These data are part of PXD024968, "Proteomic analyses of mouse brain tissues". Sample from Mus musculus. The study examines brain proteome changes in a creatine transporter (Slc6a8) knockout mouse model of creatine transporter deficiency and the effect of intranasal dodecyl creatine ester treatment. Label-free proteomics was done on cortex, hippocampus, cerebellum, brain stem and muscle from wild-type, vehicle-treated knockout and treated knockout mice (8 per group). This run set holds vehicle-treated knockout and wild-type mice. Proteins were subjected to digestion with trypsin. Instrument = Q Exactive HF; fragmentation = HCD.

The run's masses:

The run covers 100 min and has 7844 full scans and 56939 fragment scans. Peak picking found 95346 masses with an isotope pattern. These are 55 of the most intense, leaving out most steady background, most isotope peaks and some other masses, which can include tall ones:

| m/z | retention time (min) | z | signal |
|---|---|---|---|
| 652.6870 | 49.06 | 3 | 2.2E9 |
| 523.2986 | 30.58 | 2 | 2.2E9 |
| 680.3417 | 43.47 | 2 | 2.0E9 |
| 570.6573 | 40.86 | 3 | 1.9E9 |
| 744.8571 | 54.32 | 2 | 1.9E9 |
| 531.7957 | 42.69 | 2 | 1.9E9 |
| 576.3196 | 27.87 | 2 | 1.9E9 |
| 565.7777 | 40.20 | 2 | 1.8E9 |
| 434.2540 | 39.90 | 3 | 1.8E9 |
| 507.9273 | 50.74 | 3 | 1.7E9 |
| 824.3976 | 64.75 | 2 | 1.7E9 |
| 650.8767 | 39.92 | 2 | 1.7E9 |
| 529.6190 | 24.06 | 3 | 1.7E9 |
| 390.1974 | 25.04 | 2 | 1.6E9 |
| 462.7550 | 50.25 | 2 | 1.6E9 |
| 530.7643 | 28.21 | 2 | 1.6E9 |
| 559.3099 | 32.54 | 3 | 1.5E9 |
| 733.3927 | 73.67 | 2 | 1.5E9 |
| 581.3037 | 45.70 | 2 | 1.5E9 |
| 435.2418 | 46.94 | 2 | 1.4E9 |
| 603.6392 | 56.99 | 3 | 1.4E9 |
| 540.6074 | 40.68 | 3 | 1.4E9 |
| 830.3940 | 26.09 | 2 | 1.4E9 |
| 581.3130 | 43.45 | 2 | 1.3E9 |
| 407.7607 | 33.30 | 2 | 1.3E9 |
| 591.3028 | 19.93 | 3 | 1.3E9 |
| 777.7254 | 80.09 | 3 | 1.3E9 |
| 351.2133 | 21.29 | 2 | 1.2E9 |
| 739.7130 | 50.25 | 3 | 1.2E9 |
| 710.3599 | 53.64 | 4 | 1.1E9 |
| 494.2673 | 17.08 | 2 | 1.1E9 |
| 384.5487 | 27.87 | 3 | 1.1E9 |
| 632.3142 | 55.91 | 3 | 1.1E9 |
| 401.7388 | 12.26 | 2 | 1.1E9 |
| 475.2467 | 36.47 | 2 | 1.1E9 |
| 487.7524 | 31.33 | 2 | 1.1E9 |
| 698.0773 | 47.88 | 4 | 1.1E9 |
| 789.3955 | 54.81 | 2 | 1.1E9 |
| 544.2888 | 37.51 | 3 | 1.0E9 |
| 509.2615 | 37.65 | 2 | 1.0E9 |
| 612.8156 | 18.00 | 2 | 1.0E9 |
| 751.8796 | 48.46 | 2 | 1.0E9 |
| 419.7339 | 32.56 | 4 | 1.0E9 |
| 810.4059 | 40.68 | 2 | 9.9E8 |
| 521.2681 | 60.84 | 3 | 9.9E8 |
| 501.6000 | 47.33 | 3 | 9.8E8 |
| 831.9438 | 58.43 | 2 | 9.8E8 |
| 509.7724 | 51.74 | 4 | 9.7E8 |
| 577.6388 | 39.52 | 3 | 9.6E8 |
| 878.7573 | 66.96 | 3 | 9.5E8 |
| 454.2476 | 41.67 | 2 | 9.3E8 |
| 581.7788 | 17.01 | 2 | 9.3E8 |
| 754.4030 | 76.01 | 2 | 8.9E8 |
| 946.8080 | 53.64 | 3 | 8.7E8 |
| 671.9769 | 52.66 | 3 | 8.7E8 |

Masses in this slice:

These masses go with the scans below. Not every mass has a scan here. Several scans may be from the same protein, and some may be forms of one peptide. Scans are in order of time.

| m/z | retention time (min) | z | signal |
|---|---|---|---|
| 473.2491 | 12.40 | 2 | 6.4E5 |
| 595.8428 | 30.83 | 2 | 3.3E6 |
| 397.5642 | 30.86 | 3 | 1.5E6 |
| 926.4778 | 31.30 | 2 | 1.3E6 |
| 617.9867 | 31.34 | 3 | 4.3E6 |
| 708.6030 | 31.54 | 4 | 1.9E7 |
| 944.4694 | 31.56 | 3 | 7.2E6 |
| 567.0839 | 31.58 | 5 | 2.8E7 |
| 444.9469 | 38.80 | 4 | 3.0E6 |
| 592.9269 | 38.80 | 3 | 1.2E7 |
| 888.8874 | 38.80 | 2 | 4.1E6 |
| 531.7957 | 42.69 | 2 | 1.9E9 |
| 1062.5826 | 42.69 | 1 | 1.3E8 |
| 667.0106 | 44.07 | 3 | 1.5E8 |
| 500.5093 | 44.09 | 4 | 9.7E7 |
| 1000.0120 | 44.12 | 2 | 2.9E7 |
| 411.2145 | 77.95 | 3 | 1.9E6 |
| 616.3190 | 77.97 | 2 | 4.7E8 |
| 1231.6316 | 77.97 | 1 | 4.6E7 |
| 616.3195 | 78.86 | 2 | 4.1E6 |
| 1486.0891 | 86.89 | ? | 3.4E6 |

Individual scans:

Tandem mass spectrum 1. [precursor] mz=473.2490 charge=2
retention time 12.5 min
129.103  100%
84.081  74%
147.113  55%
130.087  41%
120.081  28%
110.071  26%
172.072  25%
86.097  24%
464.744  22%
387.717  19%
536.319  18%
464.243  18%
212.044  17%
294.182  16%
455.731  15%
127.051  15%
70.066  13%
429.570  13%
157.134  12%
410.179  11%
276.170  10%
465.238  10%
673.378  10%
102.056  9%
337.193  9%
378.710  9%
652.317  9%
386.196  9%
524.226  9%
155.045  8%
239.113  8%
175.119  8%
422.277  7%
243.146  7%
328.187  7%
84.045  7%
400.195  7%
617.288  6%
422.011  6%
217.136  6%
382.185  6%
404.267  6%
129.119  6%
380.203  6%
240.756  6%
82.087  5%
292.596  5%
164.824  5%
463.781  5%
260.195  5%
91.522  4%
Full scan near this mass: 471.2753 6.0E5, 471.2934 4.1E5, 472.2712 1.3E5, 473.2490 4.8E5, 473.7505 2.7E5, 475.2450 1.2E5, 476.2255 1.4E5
Best match: GNTHNKFK
Match confidence: near certain, 99%
Identified fragments: 147.113 [y1]; 294.182 [y2]; 422.277 [y3]; 536.319 [y4]; 673.378 [y5]; 337.193 [y5++]; 387.717 [y6++]; 172.072 [b2]; 410.179 [b4]; 524.226 [b5]; 652.317 [b6]; 400.195 [b7++]; 129.103 [y1-H2O]; 130.087 [y1-NH3]; 276.170 [y2-H2O]; 404.267 [y3-H2O]; 378.710 [y6-H2O++]; 155.045 [b2-NH3]; 382.185 [a4]; 464.243 [p-H2O++]; 239.113 [int(TH)]; 243.146 [int(NK)]; 380.203 [int(HNK)]; 84.081 [immonium K-NH3]; 110.071 [immonium H]; 120.081 [immonium F]

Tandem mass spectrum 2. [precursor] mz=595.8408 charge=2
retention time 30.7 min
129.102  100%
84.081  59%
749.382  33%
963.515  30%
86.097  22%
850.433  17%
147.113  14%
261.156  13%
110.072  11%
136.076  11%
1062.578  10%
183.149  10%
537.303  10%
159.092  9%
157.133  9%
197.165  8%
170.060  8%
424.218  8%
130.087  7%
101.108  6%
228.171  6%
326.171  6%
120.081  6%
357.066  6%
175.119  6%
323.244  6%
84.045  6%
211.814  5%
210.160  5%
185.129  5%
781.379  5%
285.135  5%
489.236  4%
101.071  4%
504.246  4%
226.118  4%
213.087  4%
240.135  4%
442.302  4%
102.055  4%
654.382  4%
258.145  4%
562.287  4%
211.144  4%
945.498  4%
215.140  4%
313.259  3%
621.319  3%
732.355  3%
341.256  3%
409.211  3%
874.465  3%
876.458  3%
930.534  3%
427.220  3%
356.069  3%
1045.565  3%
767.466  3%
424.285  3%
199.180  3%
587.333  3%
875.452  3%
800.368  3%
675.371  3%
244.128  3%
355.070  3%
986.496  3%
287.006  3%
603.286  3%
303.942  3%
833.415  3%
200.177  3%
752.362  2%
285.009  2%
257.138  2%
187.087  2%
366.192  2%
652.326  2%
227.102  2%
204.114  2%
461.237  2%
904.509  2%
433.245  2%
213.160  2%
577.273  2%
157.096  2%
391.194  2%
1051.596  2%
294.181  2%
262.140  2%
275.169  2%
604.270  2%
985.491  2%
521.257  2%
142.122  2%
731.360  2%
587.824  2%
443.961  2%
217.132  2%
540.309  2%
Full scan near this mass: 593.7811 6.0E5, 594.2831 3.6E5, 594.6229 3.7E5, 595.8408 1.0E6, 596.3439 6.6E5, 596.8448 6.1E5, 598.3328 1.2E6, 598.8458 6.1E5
Best match: KVLTPDLYNK
Match confidence: near certain, 99%
Identified fragments: 147.113 [y1]; 261.156 [y2]; 424.218 [y3]; 537.303 [y4]; 652.326 [y5]; 749.382 [y6]; 850.433 [y7]; 963.515 [y8]; 1062.578 [y9]; 228.171 [b2]; 341.256 [b3]; 442.302 [b4]; 654.382 [b6]; 767.466 [b7]; 930.534 [b8]; 129.102 [y1-H2O]; 130.087 [y1-NH3]; 244.128 [y2-NH3]; 732.355 [y6-NH3]; 366.192 [y6-H2O++]; 945.498 [y8-H2O]; 1045.565 [y9-NH3]; 210.160 [b2-H2O]; 211.144 [b2-NH3]; 323.244 [b3-H2O]; 101.108 [a1]; 200.177 [a2]; 313.259 [a3]; 587.333 [p-NH3++]; 326.171 [int(PDL)]; 427.220 [int(LTPD)]; 489.236 [int(PDLY)]; 84.081 [immonium K-NH3]; 86.097 [immonium L/I]; 136.076 [immonium Y]

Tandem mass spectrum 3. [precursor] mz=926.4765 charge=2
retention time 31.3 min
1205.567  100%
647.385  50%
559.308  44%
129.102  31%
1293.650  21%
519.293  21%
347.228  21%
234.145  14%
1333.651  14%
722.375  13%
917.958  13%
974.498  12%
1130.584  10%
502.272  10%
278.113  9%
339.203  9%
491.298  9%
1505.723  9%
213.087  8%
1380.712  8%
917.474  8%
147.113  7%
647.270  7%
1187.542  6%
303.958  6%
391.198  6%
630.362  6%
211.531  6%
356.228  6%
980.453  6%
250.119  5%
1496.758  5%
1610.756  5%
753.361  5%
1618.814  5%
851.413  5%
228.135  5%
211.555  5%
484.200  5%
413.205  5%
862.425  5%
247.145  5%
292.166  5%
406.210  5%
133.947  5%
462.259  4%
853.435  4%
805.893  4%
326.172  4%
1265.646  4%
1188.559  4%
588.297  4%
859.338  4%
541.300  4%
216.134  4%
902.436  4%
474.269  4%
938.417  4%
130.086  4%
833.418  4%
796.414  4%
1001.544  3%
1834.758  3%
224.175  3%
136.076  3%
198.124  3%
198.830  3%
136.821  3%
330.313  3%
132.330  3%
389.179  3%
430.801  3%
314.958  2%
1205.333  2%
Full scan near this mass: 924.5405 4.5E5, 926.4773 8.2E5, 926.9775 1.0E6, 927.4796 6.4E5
Best match: KLNYKPQEEYPDLSK
Match confidence: near certain, 99%
Identified fragments: 147.113 [y1]; 234.145 [y2]; 347.228 [y3]; 462.259 [y4]; 559.308 [y5]; 722.375 [y6]; 851.413 [y7]; 980.453 [y8]; 1205.567 [y10]; 1333.651 [y11]; 1610.756 [y13]; 805.893 [y13++]; 862.425 [y14++]; 356.228 [b3]; 519.293 [b4]; 647.385 [b5]; 1001.544 [b8]; 1130.584 [b9]; 1293.650 [b10]; 1505.723 [b12]; 753.361 [b12++]; 1618.814 [b13]; 853.435 [b14++]; 129.102 [y1-H2O]; 130.086 [y1-NH3]; 216.134 [y2-H2O]; 541.300 [y5-H2O]; 833.418 [y7-H2O]; 1187.542 [y10-H2O]; 1188.559 [y10-NH3]; 224.175 [b2-H2O]; 339.203 [b3-NH3]; 502.272 [b4-NH3]; 630.362 [b5-NH3]; 491.298 [a4]; 1265.646 [a10]; 917.474 [p-H2O++]; 917.958 [p-NH3++]; 213.087 [int(PD)]; 228.135 [int(LN)]; 250.119 [int(NY-CO)]; 278.113 [int(NY)]; 292.166 [int(YK)]; 326.172 [int(PDL)]; 391.198 [int(LNY)]; 406.210 [int(NYK)]; 413.205 [int(PDLS)]; 484.200 [int(PQEE)]; 647.270 [int(PQEEY)]; 136.076 [immonium Y]

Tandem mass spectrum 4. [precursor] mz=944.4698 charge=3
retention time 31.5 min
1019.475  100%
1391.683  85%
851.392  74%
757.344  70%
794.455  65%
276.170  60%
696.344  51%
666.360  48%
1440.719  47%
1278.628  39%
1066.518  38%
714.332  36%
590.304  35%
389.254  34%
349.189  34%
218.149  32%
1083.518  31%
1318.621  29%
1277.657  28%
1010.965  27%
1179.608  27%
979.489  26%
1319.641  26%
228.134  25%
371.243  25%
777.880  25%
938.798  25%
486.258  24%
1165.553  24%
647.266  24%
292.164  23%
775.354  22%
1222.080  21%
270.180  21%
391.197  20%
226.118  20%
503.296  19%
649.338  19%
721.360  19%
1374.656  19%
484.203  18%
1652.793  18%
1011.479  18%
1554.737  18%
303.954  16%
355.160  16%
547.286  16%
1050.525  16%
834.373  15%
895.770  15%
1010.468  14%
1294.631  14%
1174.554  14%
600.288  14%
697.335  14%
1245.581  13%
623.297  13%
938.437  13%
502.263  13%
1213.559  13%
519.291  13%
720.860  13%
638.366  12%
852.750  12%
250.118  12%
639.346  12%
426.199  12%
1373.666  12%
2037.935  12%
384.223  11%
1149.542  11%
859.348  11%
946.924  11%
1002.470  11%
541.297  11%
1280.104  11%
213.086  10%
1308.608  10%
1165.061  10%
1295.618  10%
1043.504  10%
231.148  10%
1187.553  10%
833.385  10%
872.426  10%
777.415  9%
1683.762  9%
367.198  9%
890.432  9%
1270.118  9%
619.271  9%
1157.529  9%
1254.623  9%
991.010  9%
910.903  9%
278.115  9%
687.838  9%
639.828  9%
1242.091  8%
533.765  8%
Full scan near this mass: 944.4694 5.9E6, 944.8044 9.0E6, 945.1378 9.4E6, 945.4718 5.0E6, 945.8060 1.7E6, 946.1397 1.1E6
Best match: FKLNYKPQEEYPDLSKHNNHMAK
Match confidence: near certain, 99%
Identified fragments: 218.149 [y2]; 349.189 [y3]; 600.288 [y5]; 714.332 [y6]; 851.392 [y7]; 426.199 [y7++]; 979.489 [y8]; 1066.518 [y9]; 533.765 [y9++]; 1179.608 [y10]; 590.304 [y10++]; 1294.631 [y11]; 1391.683 [y12]; 696.344 [y12++]; 1554.737 [y13]; 777.880 [y13++]; 2037.935 [y17]; 1019.475 [y17++]; 1083.518 [y18++]; 1165.061 [y19++]; 1222.080 [y20++]; 1278.628 [y21++]; 852.750 [y21+++]; 276.170 [b2]; 389.254 [b3]; 503.296 [b4]; 666.360 [b5]; 794.455 [b6]; 1277.657 [b10]; 1440.719 [b11]; 720.860 [b11++]; 1652.793 [b13]; 991.010 [b16++]; 834.373 [y7-NH3]; 1373.666 [y12-H2O]; 1374.656 [y12-NH3]; 687.838 [y12-NH3++]; 833.385 [y14-H2O++]; 1010.468 [y17-H2O++]; 1010.965 [y17-NH3++]; 1213.559 [y20-NH3++]; 1270.118 [y21-NH3++]; 371.243 [b3-H2O]; 649.338 [b5-NH3]; 1050.525 [b17-H2O++]; 638.366 [a5]; 938.798 [p-NH3+++]; 213.086 [int(PD)]; 226.118 [int(PQ)]; 228.134 [int(LN)]; 250.118 [int(NY-CO)]; 278.115 [int(NY)]; 292.164 [int(YK)]; 355.160 [int(PQE)]; 391.197 [int(LNY)]; 484.203 [int(PQEE)]; 519.291 [int(KLNY)]; 541.297 [int(PDLSK)]; 647.266 [int(PQEEY)]; 721.360 [b11++ M+1]; 1165.553 [y19++ M+1]

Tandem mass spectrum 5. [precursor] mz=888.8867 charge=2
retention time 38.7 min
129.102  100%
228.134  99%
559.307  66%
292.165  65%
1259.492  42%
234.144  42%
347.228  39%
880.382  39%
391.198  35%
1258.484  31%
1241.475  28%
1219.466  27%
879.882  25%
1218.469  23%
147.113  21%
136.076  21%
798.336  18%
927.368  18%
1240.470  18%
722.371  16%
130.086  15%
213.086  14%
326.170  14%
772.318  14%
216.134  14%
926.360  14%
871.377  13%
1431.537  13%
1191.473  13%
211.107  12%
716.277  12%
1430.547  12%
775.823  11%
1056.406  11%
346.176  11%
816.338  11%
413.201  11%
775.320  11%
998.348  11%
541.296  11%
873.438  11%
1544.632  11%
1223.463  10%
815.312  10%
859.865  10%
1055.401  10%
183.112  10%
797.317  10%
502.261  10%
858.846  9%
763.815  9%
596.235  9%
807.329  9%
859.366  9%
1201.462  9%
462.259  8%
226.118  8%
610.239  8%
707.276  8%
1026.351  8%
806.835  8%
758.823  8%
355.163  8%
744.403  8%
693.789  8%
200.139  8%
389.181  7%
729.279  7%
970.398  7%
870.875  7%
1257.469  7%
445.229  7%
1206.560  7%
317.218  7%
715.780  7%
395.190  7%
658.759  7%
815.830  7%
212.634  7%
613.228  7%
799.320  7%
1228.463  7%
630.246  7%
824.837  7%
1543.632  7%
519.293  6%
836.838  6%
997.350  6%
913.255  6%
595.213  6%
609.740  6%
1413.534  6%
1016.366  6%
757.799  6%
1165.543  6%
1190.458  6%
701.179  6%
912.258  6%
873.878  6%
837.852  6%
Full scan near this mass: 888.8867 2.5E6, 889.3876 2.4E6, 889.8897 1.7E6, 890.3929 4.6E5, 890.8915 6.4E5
Compared with scan 3, this peptide measures about 75.18 Da lighter. Recurring here: that scan's y1, y2, y3, y4, y5 and y6. Moved by the same mass, divided by the ion's charge: scan 3's b8 to 926.360 (b7 here), b9 to 1055.401 (b8 here), b10 to 1218.469 (b9 here), b12 to 1430.547 (b11 here), b12++ to 715.780 (b11++ here).
Best match: LNYKPQEEYPDLSK + an iron(III) ion in place of three protons (+52.911 Da) (site open)
Match confidence: very likely, 90%
Identified fragments: 147.113 [y1]; 234.144 [y2]; 347.228 [y3]; 462.259 [y4]; 559.307 [y5]; 722.371 [y6]; 1258.484 [y10]; 693.789 [y11++]; 775.320 [y12++]; 228.134 [b2]; 391.198 [b3]; 519.293 [b4]; 744.403 [b6]; 926.360 [b7]; 1055.401 [b8]; 1218.469 [b9]; 609.740 [b9++]; 1430.547 [b11]; 715.780 [b11++]; 1543.632 [b12]; 772.318 [b12++]; 815.830 [b13++]; 129.102 [y1-H2O]; 130.086 [y1-NH3]; 216.134 [y2-H2O]; 445.229 [y4-NH3]; 541.296 [y5-H2O]; 1240.470 [y10-H2O]; 211.107 [b2-NH3]; 502.261 [b4-NH3]; 1413.534 [b11-NH3]; 763.815 [b12-NH3++]; 806.835 [b13-H2O++]; 807.329 [b13-NH3++]; 200.139 [a2]; 879.882 [p-H2O++]; 880.382 [p-NH3++]; 213.086 [int(PD)]; 226.118 [int(PQ)]; 292.165 [int(YK)]; 326.170 [int(PDL)]; 413.201 [int(PDLS)]; 136.076 [immonium Y]; 610.239 [b9++ M+1]; 716.277 [b11++ M+1]; 775.823 [y12++ M+1]; 816.338 [b13++ M+1]; 1056.406 [b8 M+1]; 1219.466 [b9 M+1]; 1259.492 [y10 M+1]; 1544.632 [b12 M+1]

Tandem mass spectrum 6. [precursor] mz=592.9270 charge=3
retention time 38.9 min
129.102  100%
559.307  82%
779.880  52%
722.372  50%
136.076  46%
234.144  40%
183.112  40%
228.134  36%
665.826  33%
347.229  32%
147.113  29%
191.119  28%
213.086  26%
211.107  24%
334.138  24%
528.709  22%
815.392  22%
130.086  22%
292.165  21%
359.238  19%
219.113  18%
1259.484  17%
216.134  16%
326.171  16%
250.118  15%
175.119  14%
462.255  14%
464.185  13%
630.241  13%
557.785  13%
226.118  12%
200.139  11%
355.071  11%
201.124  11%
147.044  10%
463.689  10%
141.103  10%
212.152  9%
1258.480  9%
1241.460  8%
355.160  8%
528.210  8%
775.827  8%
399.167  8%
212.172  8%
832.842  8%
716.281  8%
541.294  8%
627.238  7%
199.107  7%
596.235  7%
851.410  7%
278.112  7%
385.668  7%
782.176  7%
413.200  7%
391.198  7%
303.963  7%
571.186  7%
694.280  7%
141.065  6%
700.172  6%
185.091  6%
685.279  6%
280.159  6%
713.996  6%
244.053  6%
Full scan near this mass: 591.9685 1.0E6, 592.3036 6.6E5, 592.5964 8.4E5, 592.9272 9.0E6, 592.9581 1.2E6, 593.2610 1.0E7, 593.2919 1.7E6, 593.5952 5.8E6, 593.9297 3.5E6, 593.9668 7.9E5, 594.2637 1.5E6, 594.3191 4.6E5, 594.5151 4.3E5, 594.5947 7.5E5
The same neutral mass as scan 5, in a different charge state and at about the same time. The peaks in common include that scan's b3, y1, y2, y3, y4, y5, y6 and y10.
Best match: LNYKPQEEYPDLSK + an iron(III) ion in place of three protons (+52.911 Da) (site open)
Match confidence: very likely, 90%
Identified fragments: 147.113 [y1]; 234.144 [y2]; 347.229 [y3]; 462.255 [y4]; 559.307 [y5]; 280.159 [y5++]; 722.372 [y6]; 851.410 [y7]; 1258.480 [y10]; 228.134 [b2]; 391.198 [b3]; 463.689 [b7++]; 528.210 [b8++]; 129.102 [y1-H2O]; 130.086 [y1-NH3]; 216.134 [y2-H2O]; 541.294 [y5-H2O]; 1241.460 [y10-NH3]; 685.279 [y11-NH3++]; 211.107 [b2-NH3]; 200.139 [a2]; 326.171 [int(PDL)]; 413.200 [int(PDLS)]; 136.076 [immonium Y]

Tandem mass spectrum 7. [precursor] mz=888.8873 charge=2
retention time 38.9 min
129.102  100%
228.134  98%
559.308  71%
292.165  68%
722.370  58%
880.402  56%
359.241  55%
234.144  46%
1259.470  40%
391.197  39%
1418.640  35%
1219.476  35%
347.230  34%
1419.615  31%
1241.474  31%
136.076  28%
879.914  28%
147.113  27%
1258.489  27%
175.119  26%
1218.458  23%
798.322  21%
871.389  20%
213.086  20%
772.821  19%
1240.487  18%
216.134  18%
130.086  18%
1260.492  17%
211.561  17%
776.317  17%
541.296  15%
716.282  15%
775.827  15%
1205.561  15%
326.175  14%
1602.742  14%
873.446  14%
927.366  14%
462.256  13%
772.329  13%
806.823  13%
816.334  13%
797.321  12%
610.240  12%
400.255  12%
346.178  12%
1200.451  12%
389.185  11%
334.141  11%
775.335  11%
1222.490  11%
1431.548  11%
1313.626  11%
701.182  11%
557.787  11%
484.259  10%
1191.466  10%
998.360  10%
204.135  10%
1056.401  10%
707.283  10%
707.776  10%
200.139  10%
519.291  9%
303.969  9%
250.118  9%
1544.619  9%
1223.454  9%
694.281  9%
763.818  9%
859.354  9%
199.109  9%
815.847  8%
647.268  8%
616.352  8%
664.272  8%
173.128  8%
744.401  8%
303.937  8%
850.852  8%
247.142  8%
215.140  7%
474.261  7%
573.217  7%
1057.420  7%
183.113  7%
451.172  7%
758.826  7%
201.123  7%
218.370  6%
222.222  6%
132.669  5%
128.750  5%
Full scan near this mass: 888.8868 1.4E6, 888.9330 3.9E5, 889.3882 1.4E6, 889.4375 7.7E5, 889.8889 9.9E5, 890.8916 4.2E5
Same neutral mass as scan 6, at another charge and at about the same time. A modification may sit on another residue here, which would move the fragments between the two sites. Shared peaks include scan 6's b3, y1, y2, y3, y4, y5, y6 and y10.
Best match: LNYKPQEEYPDLSK with an iron(III) ion in place of three protons (+52.911 Da); the site is not settled
Match confidence: very likely, 90%
Identified fragments: 147.113 [y1]; 234.144 [y2]; 347.230 [y3]; 462.256 [y4]; 559.308 [y5]; 722.370 [y6]; 1258.489 [y10]; 775.335 [y12++]; 228.134 [b2]; 391.197 [b3]; 519.291 [b4]; 616.352 [b5]; 744.401 [b6]; 873.446 [b7]; 1218.458 [b9]; 772.329 [b12++]; 815.847 [b13++]; 129.102 [y1-H2O]; 130.086 [y1-NH3]; 216.134 [y2-H2O]; 541.296 [y5-H2O]; 1240.487 [y10-H2O]; 1200.451 [b9-H2O]; 806.823 [b13-H2O++]; 200.139 [a2]; 136.076 [immonium Y]

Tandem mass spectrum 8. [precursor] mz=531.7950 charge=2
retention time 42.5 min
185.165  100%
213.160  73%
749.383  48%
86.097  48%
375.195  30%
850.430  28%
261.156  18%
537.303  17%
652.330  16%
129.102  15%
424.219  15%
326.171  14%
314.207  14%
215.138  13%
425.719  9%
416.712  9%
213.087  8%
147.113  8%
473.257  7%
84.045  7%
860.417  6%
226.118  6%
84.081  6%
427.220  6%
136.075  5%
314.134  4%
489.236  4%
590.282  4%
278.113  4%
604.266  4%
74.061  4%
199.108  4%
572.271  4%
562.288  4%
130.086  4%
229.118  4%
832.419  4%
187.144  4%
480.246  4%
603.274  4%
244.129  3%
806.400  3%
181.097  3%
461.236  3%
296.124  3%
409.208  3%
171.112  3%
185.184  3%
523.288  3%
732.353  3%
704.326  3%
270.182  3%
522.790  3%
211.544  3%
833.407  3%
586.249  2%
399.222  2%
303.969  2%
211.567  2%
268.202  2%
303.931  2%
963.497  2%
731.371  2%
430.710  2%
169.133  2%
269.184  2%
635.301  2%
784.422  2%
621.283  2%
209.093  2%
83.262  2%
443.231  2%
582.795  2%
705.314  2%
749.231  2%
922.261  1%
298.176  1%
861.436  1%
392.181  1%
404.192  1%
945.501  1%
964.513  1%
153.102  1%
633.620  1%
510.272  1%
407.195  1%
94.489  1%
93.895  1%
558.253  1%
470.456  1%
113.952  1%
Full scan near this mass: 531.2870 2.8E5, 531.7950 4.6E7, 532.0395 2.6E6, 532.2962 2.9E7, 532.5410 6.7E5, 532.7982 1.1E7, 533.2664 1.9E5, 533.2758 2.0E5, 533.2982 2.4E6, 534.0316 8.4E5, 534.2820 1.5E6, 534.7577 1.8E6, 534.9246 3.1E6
Compared with scan 2, the neutral mass is about 128.09 Da lighter. Recurring here: that scan's y1, y2, y3, y4, y5, y6 and y7. Moved by the same mass: that scan's b3 to 213.160 (b2 here), b4 to 314.207 (b3 here).
Best match: VLTPDLYNK
Match confidence: near certain, 99%
Identified fragments: 147.113 [y1]; 261.156 [y2]; 424.219 [y3]; 537.303 [y4]; 652.330 [y5]; 749.383 [y6]; 375.195 [y6++]; 850.430 [y7]; 425.719 [y7++]; 213.160 [b2]; 314.207 [b3]; 129.102 [y1-H2O]; 130.086 [y1-NH3]; 244.129 [y2-NH3]; 407.195 [y3-NH3]; 635.301 [y5-NH3]; 731.371 [y6-H2O]; 732.353 [y6-NH3]; 832.419 [y7-H2O]; 833.407 [y7-NH3]; 416.712 [y7-H2O++]; 945.501 [y8-H2O]; 473.257 [y8-H2O++]; 784.422 [b7-H2O]; 185.165 [a2]; 522.790 [p-H2O++]; 171.112 [int(TP-CO)]; 181.097 [int(TP-H2O)]; 187.144 [int(LT-CO)]; 199.108 [int(TP)]; 213.087 [int(PD)]; 215.138 [int(LT)]; 229.118 [int(DL)]; 278.113 [int(YN)]; 296.124 [int(TPD-H2O)]; 314.134 [int(TPD)]; 326.171 [int(PDL)]; 392.181 [int(DLY)]; 427.220 [int(LTPD)]; 489.236 [int(PDLY)]; 603.274 [int(PDLYN)]; 74.061 [immonium T]; 84.081 [immonium K-NH3]; 86.097 [immonium L/I]; 136.075 [immonium Y]; 523.288 [p-H2O++ M+1]

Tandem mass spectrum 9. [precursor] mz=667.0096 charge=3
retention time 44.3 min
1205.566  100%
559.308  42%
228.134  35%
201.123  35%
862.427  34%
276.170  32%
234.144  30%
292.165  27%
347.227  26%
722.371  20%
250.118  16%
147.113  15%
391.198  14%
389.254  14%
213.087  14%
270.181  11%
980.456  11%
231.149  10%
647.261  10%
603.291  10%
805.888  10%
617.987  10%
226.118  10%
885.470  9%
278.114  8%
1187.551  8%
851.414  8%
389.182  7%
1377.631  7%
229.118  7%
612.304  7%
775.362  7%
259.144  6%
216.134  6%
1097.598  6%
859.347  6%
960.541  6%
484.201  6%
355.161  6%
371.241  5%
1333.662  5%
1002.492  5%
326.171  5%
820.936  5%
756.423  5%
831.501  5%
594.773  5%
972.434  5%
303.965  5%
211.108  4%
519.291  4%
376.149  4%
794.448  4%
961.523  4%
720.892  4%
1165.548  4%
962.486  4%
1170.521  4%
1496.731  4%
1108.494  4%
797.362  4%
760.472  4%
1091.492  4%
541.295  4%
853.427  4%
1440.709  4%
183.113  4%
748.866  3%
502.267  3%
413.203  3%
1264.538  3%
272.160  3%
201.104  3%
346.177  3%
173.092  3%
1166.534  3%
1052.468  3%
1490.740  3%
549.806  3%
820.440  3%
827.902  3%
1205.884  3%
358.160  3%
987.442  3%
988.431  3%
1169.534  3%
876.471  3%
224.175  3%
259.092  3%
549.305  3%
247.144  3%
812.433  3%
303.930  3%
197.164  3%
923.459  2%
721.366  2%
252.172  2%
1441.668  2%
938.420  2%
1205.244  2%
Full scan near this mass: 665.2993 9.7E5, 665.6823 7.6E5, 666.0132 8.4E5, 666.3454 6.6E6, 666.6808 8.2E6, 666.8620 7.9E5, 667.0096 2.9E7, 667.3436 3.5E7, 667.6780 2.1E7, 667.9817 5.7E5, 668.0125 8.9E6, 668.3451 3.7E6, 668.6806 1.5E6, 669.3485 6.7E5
Against scan 3, this peptide measures about 147.07 Da heavier. Shared peaks include scan 3's y5, y6, y7, y8, y10, y11, y13++ and y14++. Moved by the same mass: that scan's b5 to 794.448 (b6 here), b10 to 1440.709 (b11 here).
Best match: FKLNYKPQEEYPDLSK
Match confidence: near certain, 99%
Identified fragments: 147.113 [y1]; 234.144 [y2]; 347.227 [y3]; 559.308 [y5]; 722.371 [y6]; 851.414 [y7]; 980.456 [y8]; 1205.566 [y10]; 603.291 [y10++]; 1333.662 [y11]; 1496.731 [y12]; 748.866 [y12++]; 805.888 [y13++]; 862.427 [y14++]; 617.987 [y15+++]; 276.170 [b2]; 389.254 [b3]; 794.448 [b6]; 1440.709 [b11]; 216.134 [y2-H2O]; 541.295 [y5-H2O]; 1091.492 [y9-NH3]; 1187.551 [y10-H2O]; 594.773 [y10-NH3++]; 853.427 [y14-H2O++]; 259.144 [b2-NH3]; 371.241 [b3-H2O]; 183.113 [int(LS-H2O)]; 201.123 [int(LS)]; 213.087 [int(PD)]; 226.118 [int(PQ)]; 228.134 [int(LN)]; 229.118 [int(DL)]; 250.118 [int(NY-CO)]; 259.092 [int(EE)]; 278.114 [int(NY)]; 292.165 [int(YK)]; 326.171 [int(PDL)]; 355.161 [int(PQE)]; 376.149 [int(YPD)]; 391.198 [int(LNY)]; 413.203 [int(PDLS)]; 484.201 [int(PQEE)]; 519.291 [int(KLNY)]

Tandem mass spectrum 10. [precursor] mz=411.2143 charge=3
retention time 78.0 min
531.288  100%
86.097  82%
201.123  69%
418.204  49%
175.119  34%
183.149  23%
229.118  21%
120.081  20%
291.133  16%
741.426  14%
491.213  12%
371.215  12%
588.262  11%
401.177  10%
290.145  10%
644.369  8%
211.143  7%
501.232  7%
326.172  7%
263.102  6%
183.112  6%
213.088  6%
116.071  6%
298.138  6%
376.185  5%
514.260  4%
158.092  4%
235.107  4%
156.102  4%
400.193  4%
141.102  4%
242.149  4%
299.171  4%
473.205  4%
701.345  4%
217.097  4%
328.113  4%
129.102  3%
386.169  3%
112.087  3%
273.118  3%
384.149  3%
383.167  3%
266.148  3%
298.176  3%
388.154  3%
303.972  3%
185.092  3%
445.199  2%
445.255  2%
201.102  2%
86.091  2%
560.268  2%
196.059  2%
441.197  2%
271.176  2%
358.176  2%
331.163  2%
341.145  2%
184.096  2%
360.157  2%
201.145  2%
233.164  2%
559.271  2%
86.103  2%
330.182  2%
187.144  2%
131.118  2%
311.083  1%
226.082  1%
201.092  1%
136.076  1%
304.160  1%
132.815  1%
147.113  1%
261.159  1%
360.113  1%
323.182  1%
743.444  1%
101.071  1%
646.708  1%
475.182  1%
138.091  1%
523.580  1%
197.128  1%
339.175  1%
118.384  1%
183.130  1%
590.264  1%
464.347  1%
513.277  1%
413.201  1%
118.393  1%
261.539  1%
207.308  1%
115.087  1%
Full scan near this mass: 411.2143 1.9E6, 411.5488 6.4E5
Best match: DLFDPIIQDR
Match confidence: near certain, 99%
Identified fragments: 175.119 [y1]; 290.145 [y2]; 418.204 [y3]; 531.288 [y4]; 266.148 [y4++]; 644.369 [y5]; 741.426 [y6]; 371.215 [y6++]; 229.118 [b2]; 376.185 [b3]; 491.213 [b4]; 588.262 [b5]; 701.345 [b6]; 158.092 [y1-NH3]; 273.118 [y2-NH3]; 400.193 [y3-H2O]; 401.177 [y3-NH3]; 201.092 [y3-NH3++]; 513.277 [y4-H2O]; 514.260 [y4-NH3]; 358.176 [b3-H2O]; 473.205 [b4-H2O]; 201.123 [a2]; 560.268 [a5]; 183.149 [int(PI-CO)]; 185.092 [int(DP-CO)]; 211.143 [int(PI)]; 213.088 [int(DP)]; 233.164 [int(LF-CO)]; 235.107 [int(FD-CO)]; 242.149 [int(IQ)]; 261.159 [int(LF)]; 263.102 [int(FD)]; 326.172 [int(DPI)]; 360.157 [int(FDP)]; 86.097 [immonium L/I]; 101.071 [immonium Q]; 112.087 [immonium R-NH3]; 120.081 [immonium F]

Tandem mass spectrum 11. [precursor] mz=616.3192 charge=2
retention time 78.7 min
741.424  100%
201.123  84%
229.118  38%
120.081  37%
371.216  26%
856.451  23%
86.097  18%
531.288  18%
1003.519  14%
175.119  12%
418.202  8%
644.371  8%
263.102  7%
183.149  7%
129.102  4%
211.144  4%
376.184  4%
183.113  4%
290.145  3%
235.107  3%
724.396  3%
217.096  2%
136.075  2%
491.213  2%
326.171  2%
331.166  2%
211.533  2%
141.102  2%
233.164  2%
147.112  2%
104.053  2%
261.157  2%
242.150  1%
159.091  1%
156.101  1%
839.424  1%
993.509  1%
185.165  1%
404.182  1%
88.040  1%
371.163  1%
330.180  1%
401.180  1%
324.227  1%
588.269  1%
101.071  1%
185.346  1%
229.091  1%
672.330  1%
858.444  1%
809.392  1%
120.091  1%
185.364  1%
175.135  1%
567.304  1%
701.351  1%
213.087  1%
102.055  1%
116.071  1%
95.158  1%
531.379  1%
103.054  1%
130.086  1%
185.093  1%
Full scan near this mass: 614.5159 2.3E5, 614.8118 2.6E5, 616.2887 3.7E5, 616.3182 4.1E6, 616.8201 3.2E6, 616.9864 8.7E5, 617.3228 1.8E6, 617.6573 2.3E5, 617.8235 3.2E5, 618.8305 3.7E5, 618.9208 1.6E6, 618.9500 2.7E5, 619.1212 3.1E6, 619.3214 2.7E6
The same neutral mass as scan 10, in a different charge state. The peaks in common include that scan's b6, y1, y2, y3, y4, y5, y6 and y6++.
Best match: DLFDPIIQDR
Match confidence: near certain, 99%
Identified fragments: 175.119 [y1]; 290.145 [y2]; 418.202 [y3]; 531.288 [y4]; 644.371 [y5]; 741.424 [y6]; 371.216 [y6++]; 856.451 [y7]; 1003.519 [y8]; 229.118 [b2]; 376.184 [b3]; 491.213 [b4]; 588.269 [b5]; 701.351 [b6]; 401.180 [y3-NH3]; 724.396 [y6-NH3]; 839.424 [y7-NH3]; 88.040 [a1]; 201.123 [a2]; 183.149 [int(PI-CO)]; 185.093 [int(DP-CO)]; 211.144 [int(PI)]; 213.087 [int(DP)]; 233.164 [int(LF-CO)]; 235.107 [int(FD-CO)]; 242.150 [int(IQ)]; 261.157 [int(LF)]; 263.102 [int(FD)]; 324.227 [int(PII)]; 326.171 [int(DPI)]; 86.097 [immonium L/I]; 101.071 [immonium Q]; 120.081 [immonium F]

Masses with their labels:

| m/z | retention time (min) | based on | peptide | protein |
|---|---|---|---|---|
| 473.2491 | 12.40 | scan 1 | GNTHNKFK | Ckm |
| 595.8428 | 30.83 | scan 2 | KVLTPDLYNK | Ckm |
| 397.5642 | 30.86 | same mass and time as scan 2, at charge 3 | KVLTPDLYNK | Ckm |
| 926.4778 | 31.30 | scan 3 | KLNYKPQEEYPDLSK | Ckm |
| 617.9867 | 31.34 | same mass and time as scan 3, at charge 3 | KLNYKPQEEYPDLSK | Ckm |
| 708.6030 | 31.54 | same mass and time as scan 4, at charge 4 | FKLNYKPQEEYPDLSKHNNHMAK | Ckm |
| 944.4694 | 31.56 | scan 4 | FKLNYKPQEEYPDLSKHNNHMAK | Ckm |
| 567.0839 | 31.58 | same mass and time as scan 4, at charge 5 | FKLNYKPQEEYPDLSKHNNHMAK | Ckm |
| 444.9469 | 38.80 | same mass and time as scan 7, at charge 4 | LNYKPQEEYPDLSK and an iron(III) ion in place of three protons (+52.911 Da), position not fixed by the fragments | Ckm |
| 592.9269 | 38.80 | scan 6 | LNYKPQEEYPDLSK, carrying an iron(III) ion in place of three protons (+52.911 Da) at an undetermined site | Ckm |
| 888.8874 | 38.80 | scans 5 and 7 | LNYKPQEEYPDLSK, carrying an iron(III) ion in place of three protons (+52.911 Da) at an undetermined site | Ckm |
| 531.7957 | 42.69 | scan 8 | VLTPDLYNK | Ckm |
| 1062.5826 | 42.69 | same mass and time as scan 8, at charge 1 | VLTPDLYNK | Ckm |
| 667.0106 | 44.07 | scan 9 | FKLNYKPQEEYPDLSK | Ckm |
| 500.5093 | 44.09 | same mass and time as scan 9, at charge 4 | FKLNYKPQEEYPDLSK | Ckm |
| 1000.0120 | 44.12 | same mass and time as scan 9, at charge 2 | FKLNYKPQEEYPDLSK | Ckm |
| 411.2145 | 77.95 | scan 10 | DLFDPIIQDR | Ckm |
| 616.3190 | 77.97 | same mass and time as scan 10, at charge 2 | DLFDPIIQDR | Ckm |
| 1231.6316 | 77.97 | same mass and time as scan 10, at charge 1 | DLFDPIIQDR | Ckm |
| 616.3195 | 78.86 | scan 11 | DLFDPIIQDR | Ckm |
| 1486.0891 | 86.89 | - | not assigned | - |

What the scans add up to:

- Scans 1, 2, 3, 4, 5, 6, 7, 8, 9, 10 and 11: 8 peptides of Creatine kinase M-type (Ckm, P07310). These scans cover residues 4-41 and 87-96 of its 381 residues.